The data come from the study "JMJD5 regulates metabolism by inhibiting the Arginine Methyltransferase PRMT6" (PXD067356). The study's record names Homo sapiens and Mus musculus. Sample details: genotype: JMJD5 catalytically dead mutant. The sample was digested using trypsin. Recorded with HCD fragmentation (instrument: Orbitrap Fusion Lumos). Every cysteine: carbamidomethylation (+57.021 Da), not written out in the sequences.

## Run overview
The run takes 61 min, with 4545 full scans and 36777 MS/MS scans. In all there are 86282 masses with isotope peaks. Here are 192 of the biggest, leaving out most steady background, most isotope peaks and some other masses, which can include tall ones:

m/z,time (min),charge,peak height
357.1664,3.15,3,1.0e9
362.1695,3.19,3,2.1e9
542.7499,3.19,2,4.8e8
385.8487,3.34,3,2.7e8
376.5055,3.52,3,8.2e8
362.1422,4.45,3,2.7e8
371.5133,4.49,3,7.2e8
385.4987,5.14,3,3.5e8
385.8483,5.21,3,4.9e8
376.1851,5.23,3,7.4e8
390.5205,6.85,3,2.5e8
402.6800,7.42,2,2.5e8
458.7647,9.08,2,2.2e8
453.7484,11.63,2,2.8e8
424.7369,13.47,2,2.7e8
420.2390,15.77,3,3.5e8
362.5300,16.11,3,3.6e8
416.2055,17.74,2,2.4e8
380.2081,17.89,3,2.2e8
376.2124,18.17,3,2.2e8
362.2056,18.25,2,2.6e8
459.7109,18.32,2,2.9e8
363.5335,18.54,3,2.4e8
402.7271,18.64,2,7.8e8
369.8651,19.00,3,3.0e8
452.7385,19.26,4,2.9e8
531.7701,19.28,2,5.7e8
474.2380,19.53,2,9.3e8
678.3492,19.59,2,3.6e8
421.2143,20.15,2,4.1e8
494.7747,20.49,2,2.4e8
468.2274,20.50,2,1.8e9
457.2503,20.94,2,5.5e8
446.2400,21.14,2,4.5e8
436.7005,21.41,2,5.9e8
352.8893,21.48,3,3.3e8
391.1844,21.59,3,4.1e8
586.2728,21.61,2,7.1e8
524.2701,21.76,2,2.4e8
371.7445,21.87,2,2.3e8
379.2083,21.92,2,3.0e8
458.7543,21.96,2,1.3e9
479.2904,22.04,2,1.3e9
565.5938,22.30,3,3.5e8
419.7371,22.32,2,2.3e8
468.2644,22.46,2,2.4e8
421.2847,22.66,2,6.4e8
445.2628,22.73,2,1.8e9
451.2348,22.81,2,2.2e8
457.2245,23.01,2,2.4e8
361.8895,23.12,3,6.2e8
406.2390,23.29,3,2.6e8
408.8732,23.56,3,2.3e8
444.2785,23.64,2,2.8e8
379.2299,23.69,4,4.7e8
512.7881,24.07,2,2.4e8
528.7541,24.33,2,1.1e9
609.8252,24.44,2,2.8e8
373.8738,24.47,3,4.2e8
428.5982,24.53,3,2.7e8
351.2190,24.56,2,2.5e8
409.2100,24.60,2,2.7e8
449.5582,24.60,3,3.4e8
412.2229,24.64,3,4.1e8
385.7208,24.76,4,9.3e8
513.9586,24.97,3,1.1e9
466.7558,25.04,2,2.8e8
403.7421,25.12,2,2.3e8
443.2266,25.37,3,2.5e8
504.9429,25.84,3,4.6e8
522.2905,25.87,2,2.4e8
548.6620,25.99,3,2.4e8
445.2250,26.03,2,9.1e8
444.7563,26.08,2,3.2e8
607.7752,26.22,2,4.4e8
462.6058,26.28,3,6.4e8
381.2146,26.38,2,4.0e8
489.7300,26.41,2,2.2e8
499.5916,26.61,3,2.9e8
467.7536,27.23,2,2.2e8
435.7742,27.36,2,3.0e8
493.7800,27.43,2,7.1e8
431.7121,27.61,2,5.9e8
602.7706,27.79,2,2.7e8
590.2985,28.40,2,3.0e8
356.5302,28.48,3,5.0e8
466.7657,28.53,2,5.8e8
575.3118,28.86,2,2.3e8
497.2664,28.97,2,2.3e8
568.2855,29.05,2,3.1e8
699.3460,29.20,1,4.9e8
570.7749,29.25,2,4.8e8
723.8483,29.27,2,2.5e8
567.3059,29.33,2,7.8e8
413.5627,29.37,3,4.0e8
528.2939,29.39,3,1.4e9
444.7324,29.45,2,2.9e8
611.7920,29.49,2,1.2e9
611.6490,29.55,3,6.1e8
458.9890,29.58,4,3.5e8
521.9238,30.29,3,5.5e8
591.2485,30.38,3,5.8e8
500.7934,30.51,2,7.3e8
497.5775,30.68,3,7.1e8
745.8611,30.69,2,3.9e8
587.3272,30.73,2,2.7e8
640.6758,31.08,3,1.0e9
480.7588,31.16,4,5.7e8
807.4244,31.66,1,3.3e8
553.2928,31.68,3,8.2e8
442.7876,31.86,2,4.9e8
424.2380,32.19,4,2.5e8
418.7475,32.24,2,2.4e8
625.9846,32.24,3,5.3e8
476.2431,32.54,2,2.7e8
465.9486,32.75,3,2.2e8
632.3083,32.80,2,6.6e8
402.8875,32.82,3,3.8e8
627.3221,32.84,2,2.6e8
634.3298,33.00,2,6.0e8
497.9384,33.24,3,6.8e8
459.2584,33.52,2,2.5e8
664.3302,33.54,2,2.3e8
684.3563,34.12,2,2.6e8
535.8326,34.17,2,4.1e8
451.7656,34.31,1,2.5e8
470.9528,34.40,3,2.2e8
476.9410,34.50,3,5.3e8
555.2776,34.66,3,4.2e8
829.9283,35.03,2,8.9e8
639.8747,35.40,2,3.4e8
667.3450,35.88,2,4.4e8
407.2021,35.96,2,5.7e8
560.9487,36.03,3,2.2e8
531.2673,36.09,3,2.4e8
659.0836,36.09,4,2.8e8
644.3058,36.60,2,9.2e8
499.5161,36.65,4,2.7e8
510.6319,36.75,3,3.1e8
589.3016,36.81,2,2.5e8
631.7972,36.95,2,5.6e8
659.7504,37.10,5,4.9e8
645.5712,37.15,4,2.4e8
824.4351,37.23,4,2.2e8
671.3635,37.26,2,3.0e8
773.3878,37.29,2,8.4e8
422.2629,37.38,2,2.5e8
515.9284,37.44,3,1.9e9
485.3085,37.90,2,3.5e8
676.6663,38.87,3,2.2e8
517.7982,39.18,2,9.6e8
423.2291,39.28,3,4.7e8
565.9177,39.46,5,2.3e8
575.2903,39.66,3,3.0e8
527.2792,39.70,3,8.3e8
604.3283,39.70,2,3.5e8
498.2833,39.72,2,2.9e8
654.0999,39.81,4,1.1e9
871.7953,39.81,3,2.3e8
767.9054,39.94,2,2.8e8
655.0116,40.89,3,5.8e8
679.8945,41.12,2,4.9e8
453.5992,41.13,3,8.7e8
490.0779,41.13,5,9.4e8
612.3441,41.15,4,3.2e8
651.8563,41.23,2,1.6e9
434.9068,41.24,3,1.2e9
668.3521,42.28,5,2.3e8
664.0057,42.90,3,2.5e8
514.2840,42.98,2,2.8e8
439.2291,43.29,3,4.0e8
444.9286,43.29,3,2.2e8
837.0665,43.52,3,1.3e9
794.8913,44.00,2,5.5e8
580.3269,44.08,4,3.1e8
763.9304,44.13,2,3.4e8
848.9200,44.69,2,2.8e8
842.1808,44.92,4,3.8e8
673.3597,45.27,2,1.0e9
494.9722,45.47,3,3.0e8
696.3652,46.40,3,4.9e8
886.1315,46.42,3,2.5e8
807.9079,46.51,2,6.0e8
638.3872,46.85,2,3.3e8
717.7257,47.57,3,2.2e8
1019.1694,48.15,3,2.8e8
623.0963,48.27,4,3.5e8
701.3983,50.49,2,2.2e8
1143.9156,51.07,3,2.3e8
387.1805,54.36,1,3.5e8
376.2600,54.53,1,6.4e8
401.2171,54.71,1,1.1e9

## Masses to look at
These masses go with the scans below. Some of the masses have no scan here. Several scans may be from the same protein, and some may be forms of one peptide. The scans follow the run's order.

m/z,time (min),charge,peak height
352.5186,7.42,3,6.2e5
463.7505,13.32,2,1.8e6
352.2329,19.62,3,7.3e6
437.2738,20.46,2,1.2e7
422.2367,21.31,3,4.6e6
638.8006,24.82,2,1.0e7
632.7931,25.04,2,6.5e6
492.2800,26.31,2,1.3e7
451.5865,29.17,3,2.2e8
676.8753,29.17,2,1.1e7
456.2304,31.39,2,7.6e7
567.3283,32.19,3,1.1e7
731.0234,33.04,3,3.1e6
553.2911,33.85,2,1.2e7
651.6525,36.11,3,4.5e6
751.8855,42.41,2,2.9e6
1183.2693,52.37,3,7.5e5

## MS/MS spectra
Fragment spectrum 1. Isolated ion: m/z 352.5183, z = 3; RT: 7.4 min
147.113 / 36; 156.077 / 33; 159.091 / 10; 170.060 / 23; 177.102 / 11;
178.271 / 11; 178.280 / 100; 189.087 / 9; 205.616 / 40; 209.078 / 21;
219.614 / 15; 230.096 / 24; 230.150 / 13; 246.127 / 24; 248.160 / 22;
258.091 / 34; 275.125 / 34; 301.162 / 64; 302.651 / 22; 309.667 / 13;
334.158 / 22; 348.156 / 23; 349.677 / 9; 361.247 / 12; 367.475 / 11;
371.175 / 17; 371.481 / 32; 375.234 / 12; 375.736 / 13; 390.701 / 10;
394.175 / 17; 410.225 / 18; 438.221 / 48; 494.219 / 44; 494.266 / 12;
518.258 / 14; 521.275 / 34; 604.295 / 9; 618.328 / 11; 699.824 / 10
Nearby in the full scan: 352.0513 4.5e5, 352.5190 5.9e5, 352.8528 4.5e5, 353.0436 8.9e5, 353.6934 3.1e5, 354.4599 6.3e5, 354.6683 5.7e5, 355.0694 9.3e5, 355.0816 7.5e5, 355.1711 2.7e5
Likeliest peptide: GSRHPCITK [99%]
From: DNA mismatch repair protein Msh6 (MSH6, P52701)
Identified fragments:
147.113  y1
248.160  y2
361.247  y3
521.275  y4
618.328  y5
309.667  y5++
301.162  b3
438.221  b4
219.614  b4++
348.156  b6++
230.150  y2-H2O
410.225  a4
371.175  int. PCI

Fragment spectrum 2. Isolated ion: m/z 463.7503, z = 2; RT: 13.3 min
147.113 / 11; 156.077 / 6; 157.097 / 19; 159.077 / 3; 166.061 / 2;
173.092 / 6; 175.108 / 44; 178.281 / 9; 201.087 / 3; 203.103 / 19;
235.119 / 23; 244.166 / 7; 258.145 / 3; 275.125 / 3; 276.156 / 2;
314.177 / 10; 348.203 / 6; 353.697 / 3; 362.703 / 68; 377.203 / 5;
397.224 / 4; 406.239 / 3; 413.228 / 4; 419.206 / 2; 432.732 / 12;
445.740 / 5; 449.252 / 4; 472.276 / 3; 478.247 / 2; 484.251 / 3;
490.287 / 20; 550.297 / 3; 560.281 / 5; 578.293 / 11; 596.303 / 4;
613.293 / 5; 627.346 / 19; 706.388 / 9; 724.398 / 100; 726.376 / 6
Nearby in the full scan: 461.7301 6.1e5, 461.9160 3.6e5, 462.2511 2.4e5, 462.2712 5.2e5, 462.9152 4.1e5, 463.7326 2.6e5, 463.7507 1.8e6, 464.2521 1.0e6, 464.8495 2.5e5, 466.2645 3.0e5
Likeliest peptide: TTPHLTEK [99%]
From: Meiosis-specific coiled-coil domain-containing protein MEIOC (MEIOC, A2RUB1)
Identified fragments:
147.113  y1
276.156  y2
377.203  y3
490.287  y4
627.346  y5
314.177  y5++
724.398  y6
362.703  y6++
413.228  y7++
203.103  b2
550.297  b5
258.145  y2-H2O
472.276  y4-H2O
706.388  y6-H2O
353.697  y6-H2O++
419.206  b4-H2O
175.108  a2
235.119  int. PH
348.203  int. PHL
449.252  int. TPHL
578.293  int. PHLTE

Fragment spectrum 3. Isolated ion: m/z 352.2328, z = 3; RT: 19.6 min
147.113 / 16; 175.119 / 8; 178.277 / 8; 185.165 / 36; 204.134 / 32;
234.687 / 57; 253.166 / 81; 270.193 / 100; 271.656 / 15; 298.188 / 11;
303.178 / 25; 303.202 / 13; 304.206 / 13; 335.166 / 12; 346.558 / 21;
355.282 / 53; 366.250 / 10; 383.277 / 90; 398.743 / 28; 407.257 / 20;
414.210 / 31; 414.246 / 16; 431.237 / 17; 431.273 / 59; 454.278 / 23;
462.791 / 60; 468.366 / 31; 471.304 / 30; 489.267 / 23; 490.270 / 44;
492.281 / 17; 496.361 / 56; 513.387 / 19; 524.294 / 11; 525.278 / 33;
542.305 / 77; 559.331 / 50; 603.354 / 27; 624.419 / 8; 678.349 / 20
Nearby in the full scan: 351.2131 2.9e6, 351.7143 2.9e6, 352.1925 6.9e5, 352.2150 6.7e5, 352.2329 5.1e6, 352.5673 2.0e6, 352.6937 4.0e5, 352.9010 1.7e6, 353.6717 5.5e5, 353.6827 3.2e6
Likeliest peptide: IRLLQQRK [99%]
From: Protein lin-9 homolog (LIN9, Q5TKA1)
Identified fragments:
147.113  y1
431.273  y3
559.331  y4
471.304  y7++
270.193  b2
383.277  b3
496.361  b4
624.419  b5
414.246  y3-NH3
542.305  y4-NH3
271.656  y4-NH3++
462.791  y7-NH3++
253.166  b2-NH3
366.250  b3-NH3
355.282  a3
468.366  a4
346.558  precursor-NH3+++

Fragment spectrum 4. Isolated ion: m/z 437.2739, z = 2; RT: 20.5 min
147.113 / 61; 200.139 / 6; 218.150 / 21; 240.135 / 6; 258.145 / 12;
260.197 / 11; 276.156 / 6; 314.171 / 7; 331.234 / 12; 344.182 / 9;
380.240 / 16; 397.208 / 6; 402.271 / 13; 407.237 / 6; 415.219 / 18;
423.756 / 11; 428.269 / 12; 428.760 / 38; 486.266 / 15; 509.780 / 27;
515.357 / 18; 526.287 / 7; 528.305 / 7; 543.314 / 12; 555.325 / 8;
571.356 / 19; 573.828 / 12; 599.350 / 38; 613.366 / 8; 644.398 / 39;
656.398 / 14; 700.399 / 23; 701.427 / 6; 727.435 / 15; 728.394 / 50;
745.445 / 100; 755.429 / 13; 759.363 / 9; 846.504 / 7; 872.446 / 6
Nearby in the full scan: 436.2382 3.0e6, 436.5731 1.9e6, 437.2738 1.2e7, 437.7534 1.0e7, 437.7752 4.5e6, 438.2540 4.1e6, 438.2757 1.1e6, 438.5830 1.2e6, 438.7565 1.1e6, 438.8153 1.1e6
Likeliest peptide: KTELALAK [99%]
From: Meiosis-specific coiled-coil domain-containing protein MEIOC (MEIOC, A2RUB1)
Identified fragments:
147.113  y1
218.150  y2
331.234  y3
402.271  y4
515.357  y5
644.398  y6
745.445  y7
543.314  b5
656.398  b6
727.435  b7
200.139  y2-H2O
526.287  b5-NH3
428.269  precursor-H2O++
428.760  precursor-NH3++
314.171  int. ELA
344.182  int. TEL
415.219  int. TELA

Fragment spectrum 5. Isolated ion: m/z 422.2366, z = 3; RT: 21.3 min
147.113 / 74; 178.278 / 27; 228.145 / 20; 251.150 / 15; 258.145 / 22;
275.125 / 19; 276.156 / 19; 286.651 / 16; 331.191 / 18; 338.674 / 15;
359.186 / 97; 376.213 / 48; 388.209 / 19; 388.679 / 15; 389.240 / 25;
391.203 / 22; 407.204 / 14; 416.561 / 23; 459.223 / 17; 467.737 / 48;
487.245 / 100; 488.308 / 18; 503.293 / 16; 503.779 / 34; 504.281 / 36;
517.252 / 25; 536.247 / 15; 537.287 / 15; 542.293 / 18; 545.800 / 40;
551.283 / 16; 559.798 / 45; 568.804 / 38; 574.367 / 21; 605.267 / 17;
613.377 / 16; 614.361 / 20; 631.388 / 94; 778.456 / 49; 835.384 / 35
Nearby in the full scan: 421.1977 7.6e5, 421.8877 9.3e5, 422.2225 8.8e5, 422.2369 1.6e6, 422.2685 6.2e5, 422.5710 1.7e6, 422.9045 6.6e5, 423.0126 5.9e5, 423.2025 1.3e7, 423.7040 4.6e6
Likeliest peptide: RAMQFGSRIAK [99%]
From: Asparagine synthetase domain-containing protein 1 (ASNSD1, Q9NWL6)
Identified fragments:
147.113  y1
574.367  y5
631.388  y6
778.456  y7
228.145  b2
359.186  b3
487.245  b4
467.737  b8++
559.798  b10++
613.377  y6-H2O
614.361  y6-NH3
545.800  y10-H2O++
459.223  b8-NH3++
551.283  b10-NH3++
331.191  a3
416.561  precursor-NH3+++
Probable second peptide in the scan: IHHEMQVLEK, 3+, precursor 421.89. Ions: b2 251.150, y2 276.156, b3 388.209, y3 389.240, y4 488.308, b4 517.252

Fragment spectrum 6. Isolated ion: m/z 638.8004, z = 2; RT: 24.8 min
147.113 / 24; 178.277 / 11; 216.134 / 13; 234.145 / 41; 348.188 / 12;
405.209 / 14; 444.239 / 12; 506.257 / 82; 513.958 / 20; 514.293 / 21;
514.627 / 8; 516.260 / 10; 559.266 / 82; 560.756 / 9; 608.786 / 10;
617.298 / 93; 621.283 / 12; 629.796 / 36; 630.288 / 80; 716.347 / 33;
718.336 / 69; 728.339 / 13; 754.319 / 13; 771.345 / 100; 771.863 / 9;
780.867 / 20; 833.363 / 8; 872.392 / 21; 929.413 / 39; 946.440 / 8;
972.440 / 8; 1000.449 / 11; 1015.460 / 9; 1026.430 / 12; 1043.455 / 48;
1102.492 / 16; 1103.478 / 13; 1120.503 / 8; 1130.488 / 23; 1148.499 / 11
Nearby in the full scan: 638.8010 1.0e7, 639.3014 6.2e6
Likeliest peptide: [+43.0058]-IMRDPDTGNSK [90%]
From: Splicing factor 3B subunit 4 (SF3B4, Q15427)
Identified fragments:
147.113  y1
234.145  y2
348.188  y3
405.209  y4
506.257  y5
621.283  y6
718.336  y7
833.363  y8
1120.503  y10
560.756  y10++
444.239  b3
559.266  b4
771.345  b6
872.392  b7
929.413  b8
1043.455  b9
1130.488  b10
216.134  y2-H2O
972.440  y9-NH3
1102.492  y10-H2O
1103.478  y10-NH3
754.319  b6-NH3
1026.430  b9-NH3
1015.460  a9
629.796  precursor-H2O++
630.288  precursor-NH3++

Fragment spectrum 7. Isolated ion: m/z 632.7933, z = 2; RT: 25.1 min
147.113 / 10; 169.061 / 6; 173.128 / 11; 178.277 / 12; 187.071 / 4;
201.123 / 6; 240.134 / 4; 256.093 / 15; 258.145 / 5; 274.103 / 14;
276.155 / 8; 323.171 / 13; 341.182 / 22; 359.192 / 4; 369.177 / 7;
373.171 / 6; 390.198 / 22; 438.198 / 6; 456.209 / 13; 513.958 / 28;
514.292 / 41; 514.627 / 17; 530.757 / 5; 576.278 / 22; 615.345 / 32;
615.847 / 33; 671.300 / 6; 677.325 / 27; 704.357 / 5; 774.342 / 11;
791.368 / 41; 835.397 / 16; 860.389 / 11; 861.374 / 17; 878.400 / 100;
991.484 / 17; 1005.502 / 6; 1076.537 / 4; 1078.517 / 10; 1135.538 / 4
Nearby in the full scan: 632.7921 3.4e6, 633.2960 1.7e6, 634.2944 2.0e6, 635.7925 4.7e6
Likeliest peptide: EGSLSNTWNEK [99%]
From: Protein lin-9 homolog (LIN9, Q5TKA1)
Identified fragments:
147.113  y1
276.155  y2
390.198  y3
576.278  y4
677.325  y5
791.368  y6
878.400  y7
991.484  y8
1078.517  y9
1135.538  y10
187.071  b2
274.103  b3
258.145  y2-H2O
373.171  y3-NH3
774.342  y6-NH3
860.389  y7-H2O
861.374  y7-NH3
530.757  y9-H2O++
169.061  b2-H2O
256.093  b3-H2O
369.177  b4-H2O
456.209  b5-H2O
671.300  b7-H2O
173.128  int. SL-CO
201.123  int. SL

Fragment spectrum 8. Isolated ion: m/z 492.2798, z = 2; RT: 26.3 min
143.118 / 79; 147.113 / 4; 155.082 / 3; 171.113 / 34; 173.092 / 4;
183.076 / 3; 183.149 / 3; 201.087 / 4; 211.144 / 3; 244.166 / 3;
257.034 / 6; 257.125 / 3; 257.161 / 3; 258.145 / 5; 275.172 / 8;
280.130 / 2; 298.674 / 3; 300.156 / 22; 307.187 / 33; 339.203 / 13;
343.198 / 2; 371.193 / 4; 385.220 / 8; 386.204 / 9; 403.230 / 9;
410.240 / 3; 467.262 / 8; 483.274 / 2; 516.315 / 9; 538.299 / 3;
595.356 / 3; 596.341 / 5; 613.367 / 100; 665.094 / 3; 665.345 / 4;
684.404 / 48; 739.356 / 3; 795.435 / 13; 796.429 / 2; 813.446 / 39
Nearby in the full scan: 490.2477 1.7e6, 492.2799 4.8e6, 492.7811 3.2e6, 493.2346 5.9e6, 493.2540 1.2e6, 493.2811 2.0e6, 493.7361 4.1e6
Likeliest peptide: GLEAPLQQK [99%]
From: Meiosis-specific coiled-coil domain-containing protein MEIOC (MEIOC, A2RUB1)
Identified fragments:
147.113  y1
275.172  y2
403.230  y3
516.315  y4
613.367  y5
307.187  y5++
684.404  y6
813.446  y7
171.113  b2
300.156  b3
371.193  b4
257.161  y2-H2O
258.145  y2-NH3
385.220  y3-H2O
386.204  y3-NH3
596.341  y5-NH3
298.674  y5-NH3++
795.435  y7-H2O
143.118  a2
343.198  a4
483.274  precursor-H2O++
173.092  int. EA-CO
183.076  int. EA-H2O
183.149  int. PL-CO
201.087  int. EA
211.144  int. PL
257.125  int. QQ
339.203  int. PLQ
410.240  int. APLQ
467.262  int. PLQQ

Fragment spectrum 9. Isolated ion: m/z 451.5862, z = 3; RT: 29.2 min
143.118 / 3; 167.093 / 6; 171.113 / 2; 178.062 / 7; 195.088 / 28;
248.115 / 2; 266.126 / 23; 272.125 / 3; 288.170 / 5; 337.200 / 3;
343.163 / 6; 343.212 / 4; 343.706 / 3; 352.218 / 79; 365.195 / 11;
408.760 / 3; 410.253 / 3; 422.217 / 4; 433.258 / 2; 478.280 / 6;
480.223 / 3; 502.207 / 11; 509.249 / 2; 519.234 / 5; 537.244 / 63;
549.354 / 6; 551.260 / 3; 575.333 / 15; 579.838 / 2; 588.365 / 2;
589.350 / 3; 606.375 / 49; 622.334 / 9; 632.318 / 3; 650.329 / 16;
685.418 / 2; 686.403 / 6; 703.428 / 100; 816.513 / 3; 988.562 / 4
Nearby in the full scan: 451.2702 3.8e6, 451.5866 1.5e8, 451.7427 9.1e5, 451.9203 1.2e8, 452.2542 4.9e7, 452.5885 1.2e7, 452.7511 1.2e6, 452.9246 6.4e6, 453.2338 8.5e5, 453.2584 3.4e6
Likeliest peptide: GHAVGDIPGVRFK [99%]
From: Small ribosomal subunit protein uS12 (RPS23, P62266)
Identified fragments:
549.354  y4
606.375  y5
703.428  y6
352.218  y6++
816.513  y7
408.760  y7++
988.562  y9
579.838  y11++
195.088  b2
266.126  b3
365.195  b4
422.217  b5
537.244  b6
650.329  b7
433.258  y3-NH3
589.350  y5-NH3
686.403  y6-NH3
343.706  y6-NH3++
248.115  b3-H2O
519.234  b6-H2O
632.318  b7-H2O
167.093  a2
337.200  a4
509.249  a6
622.334  a7
143.118  int. AV-CO
171.113  int. AV
272.125  int. VGD
343.163  int. AVGD
410.253  int. PGVR

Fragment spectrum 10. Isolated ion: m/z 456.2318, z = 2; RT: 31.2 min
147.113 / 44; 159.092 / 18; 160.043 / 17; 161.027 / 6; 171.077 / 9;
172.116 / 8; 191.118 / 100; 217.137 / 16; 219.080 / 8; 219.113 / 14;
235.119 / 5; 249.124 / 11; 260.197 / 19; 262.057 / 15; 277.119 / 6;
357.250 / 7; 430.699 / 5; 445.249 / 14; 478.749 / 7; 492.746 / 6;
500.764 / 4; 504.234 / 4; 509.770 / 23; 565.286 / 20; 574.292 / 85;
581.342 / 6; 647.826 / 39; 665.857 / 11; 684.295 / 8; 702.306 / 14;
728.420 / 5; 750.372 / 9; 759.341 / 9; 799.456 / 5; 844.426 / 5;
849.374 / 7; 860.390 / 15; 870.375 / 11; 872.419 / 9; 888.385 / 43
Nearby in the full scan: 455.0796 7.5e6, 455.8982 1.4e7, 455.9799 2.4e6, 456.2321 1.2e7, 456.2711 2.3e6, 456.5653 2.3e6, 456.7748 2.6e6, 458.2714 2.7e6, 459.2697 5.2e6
Likeliest peptide: no reliable match

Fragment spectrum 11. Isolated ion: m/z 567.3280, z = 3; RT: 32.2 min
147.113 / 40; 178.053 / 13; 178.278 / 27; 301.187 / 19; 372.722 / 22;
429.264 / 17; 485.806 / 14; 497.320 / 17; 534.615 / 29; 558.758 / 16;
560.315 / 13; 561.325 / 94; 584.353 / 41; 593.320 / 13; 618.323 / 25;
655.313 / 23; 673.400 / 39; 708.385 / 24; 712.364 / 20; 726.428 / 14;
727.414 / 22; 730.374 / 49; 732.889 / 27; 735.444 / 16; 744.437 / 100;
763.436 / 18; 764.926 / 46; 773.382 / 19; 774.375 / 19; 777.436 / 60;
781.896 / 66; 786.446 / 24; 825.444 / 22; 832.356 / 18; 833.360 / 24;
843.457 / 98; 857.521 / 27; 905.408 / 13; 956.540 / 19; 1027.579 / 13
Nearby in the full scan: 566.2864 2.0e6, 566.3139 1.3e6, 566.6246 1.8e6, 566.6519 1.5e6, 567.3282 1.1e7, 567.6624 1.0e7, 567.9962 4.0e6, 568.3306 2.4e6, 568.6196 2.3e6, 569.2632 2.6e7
Likeliest peptide: ETIRTELIALRQEK [99%]
From: Actin filament-associated protein 1-like 1 (AFAP1L1, Q8TED9)
Identified fragments:
147.113  y1
560.315  y4
673.400  y5
744.437  y6
372.722  y6++
857.521  y7
429.264  y7++
485.806  y8++
735.444  y12++
730.374  b6
843.457  b7
956.540  b8
1027.579  b9
777.436  b13++
726.428  y6-H2O
727.414  y6-NH3
712.364  b6-H2O
825.444  b7-H2O
561.325  precursor-H2O+++

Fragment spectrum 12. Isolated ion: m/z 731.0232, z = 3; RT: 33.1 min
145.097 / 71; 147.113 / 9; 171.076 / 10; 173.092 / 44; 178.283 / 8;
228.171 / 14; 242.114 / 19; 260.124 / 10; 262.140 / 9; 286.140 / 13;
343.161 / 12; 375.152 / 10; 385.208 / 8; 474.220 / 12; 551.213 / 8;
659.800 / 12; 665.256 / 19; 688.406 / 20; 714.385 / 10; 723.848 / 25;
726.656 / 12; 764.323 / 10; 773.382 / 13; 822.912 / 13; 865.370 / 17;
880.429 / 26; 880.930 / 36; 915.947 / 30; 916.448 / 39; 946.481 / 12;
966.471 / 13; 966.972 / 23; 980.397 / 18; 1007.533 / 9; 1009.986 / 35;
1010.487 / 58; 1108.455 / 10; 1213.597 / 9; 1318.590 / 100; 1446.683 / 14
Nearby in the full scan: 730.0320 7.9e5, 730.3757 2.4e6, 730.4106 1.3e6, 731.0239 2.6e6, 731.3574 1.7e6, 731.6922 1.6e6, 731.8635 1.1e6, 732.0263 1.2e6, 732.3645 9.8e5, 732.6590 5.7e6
Likeliest peptide: TASTADVVKPLQDTVNCEDK [99%]
From: Meiosis-specific coiled-coil domain-containing protein MEIOC (MEIOC, A2RUB1)
Identified fragments:
147.113  y1
262.140  y2
551.213  y4
665.256  y5
764.323  y6
865.370  y7
980.397  y8
1108.455  y9
1318.590  y11
659.800  y11++
1446.683  y12
723.848  y12++
773.382  y13++
822.912  y14++
880.429  y15++
915.947  y16++
966.471  y17++
1009.986  y18++
173.092  b2
260.124  b3
242.114  b3-H2O
343.161  b4-H2O
145.097  a2
228.171  int. VK
286.140  int. ADV
375.152  int. STAD
385.208  int. ADVV
880.930  y15++ 13C
916.448  y16++ 13C
966.972  y17++ 13C
1010.487  y18++ 13C

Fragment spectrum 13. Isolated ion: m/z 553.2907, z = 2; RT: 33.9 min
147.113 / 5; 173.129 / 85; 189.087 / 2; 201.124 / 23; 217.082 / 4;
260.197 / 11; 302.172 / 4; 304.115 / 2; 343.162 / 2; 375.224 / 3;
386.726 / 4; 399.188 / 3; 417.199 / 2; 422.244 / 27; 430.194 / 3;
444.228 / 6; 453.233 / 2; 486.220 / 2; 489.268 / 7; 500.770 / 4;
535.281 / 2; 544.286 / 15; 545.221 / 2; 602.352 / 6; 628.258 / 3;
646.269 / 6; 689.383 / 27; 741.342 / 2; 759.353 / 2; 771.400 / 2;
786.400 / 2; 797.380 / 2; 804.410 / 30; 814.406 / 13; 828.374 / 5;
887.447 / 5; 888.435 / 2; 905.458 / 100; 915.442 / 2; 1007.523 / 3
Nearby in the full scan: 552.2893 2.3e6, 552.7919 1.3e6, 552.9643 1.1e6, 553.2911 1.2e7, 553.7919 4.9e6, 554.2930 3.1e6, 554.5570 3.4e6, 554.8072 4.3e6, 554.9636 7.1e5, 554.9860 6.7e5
Likeliest peptide: SLTDSLNDIK [99%]
From: Protein lin-9 homolog (LIN9, Q5TKA1)
Identified fragments:
147.113  y1
260.197  y2
375.224  y3
489.268  y4
602.352  y5
689.383  y6
804.410  y7
905.458  y8
453.233  y8++
201.124  b2
302.172  b3
417.199  b4
786.400  y7-H2O
887.447  y8-H2O
888.435  y8-NH3
444.228  y8-H2O++
500.770  y9-H2O++
399.188  b4-H2O
486.220  b5-H2O
828.374  b8-H2O
173.129  a2
544.286  precursor-H2O++
189.087  int. TD-CO
217.082  int. TD
304.115  int. TDS
343.162  int. LND
430.194  int. DSLN

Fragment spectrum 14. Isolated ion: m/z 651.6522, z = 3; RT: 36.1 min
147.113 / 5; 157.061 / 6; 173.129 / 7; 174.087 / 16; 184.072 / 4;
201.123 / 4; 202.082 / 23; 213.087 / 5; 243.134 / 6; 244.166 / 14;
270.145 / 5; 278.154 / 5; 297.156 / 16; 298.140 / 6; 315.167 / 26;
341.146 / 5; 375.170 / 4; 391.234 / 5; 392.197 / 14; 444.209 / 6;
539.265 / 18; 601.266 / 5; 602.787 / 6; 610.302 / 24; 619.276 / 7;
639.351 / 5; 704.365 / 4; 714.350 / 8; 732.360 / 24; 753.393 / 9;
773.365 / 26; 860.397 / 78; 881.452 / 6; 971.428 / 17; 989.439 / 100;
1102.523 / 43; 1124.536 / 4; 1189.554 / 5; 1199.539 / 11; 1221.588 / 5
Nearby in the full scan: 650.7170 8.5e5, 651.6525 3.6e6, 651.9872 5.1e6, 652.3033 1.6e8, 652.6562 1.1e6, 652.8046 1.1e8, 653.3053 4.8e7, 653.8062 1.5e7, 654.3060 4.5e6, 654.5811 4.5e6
Likeliest peptide: KMEETIPDQQNFTFPK [99%]
From: Meiosis-specific coiled-coil domain-containing protein MEIOC (MEIOC, A2RUB1)
Identified fragments:
147.113  y1
244.166  y2
391.234  y3
639.351  y5
753.393  y6
881.452  y7
1124.536  y9
1221.588  y10
619.276  b5
732.360  b6
602.787  y10-NH3++
601.266  b5-H2O
714.350  b6-H2O
704.365  a6
Probable second peptide in the scan: NSLESYAFNMK, 2+, precursor 652.30. Ions: b2 202.082, y2 278.154, b3 315.167, y3 392.197, b4 444.209, y4 539.265, y5 610.302, y6 773.365, y7 860.397, y8 989.439, y9 1102.523, y10 1189.554

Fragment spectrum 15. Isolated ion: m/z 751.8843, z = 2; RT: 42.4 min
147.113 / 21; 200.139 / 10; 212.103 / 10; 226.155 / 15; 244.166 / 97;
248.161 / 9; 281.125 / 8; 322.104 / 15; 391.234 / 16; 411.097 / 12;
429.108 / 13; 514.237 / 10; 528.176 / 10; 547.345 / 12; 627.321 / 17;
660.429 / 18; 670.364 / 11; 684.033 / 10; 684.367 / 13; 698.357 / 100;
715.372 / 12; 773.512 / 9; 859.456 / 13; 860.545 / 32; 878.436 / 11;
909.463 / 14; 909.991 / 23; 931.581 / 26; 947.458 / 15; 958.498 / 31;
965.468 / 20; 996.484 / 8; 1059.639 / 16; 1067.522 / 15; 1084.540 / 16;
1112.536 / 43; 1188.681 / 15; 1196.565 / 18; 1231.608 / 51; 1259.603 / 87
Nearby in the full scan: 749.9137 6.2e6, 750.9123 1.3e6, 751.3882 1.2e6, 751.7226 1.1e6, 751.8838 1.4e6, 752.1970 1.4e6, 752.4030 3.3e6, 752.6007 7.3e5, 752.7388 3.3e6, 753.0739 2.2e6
Likeliest peptide: [+42.0106]-SRQSTLYSFFPK [99%]
From: DNA mismatch repair protein Msh6 (MSH6, P52701)
Identified fragments:
147.113  y1
244.166  y2
391.234  y3
715.372  b6
878.436  b7
965.468  b8
1112.536  b9
1259.603  b10
226.155  y2-H2O
947.458  b8-H2O
1084.540  a9
1231.608  a10
Probable second peptide in the scan: RNQDLAPNSAEQASILSLVTK, 3+, precursor 752.40. Ions: y2 248.161, b4 514.237, y5 547.345, b5 627.321, y6 660.429, b6 698.357, y7 773.512, y8 860.545, y9 931.581, b9 996.484, y10 1059.639, b10 1067.522, y11 1188.681, b11 1196.565

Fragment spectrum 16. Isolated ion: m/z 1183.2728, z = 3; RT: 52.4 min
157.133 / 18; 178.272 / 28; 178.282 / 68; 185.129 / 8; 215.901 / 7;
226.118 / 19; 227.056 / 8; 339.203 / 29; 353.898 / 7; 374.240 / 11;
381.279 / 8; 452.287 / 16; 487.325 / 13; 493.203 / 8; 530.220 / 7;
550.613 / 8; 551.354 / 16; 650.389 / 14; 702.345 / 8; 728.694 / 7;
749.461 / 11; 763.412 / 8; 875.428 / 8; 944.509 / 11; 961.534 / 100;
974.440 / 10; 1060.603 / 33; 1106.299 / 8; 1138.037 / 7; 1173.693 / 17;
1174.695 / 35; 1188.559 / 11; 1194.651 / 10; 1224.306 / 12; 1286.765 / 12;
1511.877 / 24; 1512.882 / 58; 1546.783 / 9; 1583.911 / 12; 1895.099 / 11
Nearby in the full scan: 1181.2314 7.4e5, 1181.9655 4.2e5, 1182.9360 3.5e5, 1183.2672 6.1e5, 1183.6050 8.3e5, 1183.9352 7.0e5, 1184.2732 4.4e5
Likeliest peptide: AIGSQDASTNTDPEHEPLTAPQLLVPDVYLNLK picked at isotope +1 [80%]; else AIGSQDASTNTDPEHEPLTAPQ[+0.9840]LLVPDVYLNLK [10%]
The extra dalton could be deamidation or an isotope peak.
From: Ciliogenesis and planar polarity effector 1 (CPLANE1, Q9H799)
Identified fragments for the leading candidate:
374.240  y3
487.325  y4
650.389  y5
749.461  y6
961.534  y8
1060.603  y9
1173.693  y10
1286.765  y11
1511.877  y13
185.129  b2
944.509  y8-NH3
974.440  b19-NH3++
157.133  a2
339.203  int. PQL
452.287  int. PQLL
493.203  int. PEHE
551.354  int. PQLLV
702.345  int. PDVYLN
1174.695  y10 13C
1512.882  y13 13C

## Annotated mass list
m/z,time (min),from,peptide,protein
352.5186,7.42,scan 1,GSRHPCITK,MSH6
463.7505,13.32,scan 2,TTPHLTEK,MEIOC
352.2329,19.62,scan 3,IRLLQQRK,LIN9
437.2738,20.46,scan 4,KTELALAK,MEIOC
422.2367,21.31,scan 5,RAMQFGSRIAK,ASNSD1
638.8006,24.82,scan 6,[+43.0058]-IMRDPDTGNSK,SF3B4
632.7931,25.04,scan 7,EGSLSNTWNEK,LIN9
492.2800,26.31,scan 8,GLEAPLQQK,MEIOC
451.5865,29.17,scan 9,GHAVGDIPGVRFK,RPS23
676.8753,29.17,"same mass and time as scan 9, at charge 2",GHAVGDIPGVRFK,RPS23
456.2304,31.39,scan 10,unknown,-
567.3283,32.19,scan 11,ETIRTELIALRQEK,AFAP1L1
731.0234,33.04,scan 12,TASTADVVKPLQDTVNCEDK,MEIOC
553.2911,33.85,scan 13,SLTDSLNDIK,LIN9
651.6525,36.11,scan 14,KMEETIPDQQNFTFPK,MEIOC
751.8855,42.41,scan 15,[+42.0106]-SRQSTLYSFFPK,MSH6
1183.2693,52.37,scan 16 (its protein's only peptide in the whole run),AIGSQDASTNTDPEHEPLTAPQLLVPDVYLNLK picked at isotope +1 (uncertain),CPLANE1 (rests on one peptide)

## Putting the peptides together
- Scans 1 and 15: 2 peptides of DNA mismatch repair protein Msh6 (MSH6, P52701). These scans cover residues 2-13 and 1093-1101 of its 1360 residues.
- Scans 2, 4, 8, 12 and 14: 5 peptides of Meiosis-specific coiled-coil domain-containing protein MEIOC (MEIOC, A2RUB1). These scans cover residues 299-307, 381-404, 774-781 and 913-932 of its 952 residues.
- Scans 3, 7 and 13: 3 peptides of Protein lin-9 homolog (LIN9, Q5TKA1). These scans cover residues 22-32, 195-202 and 490-499 of its 542 residues.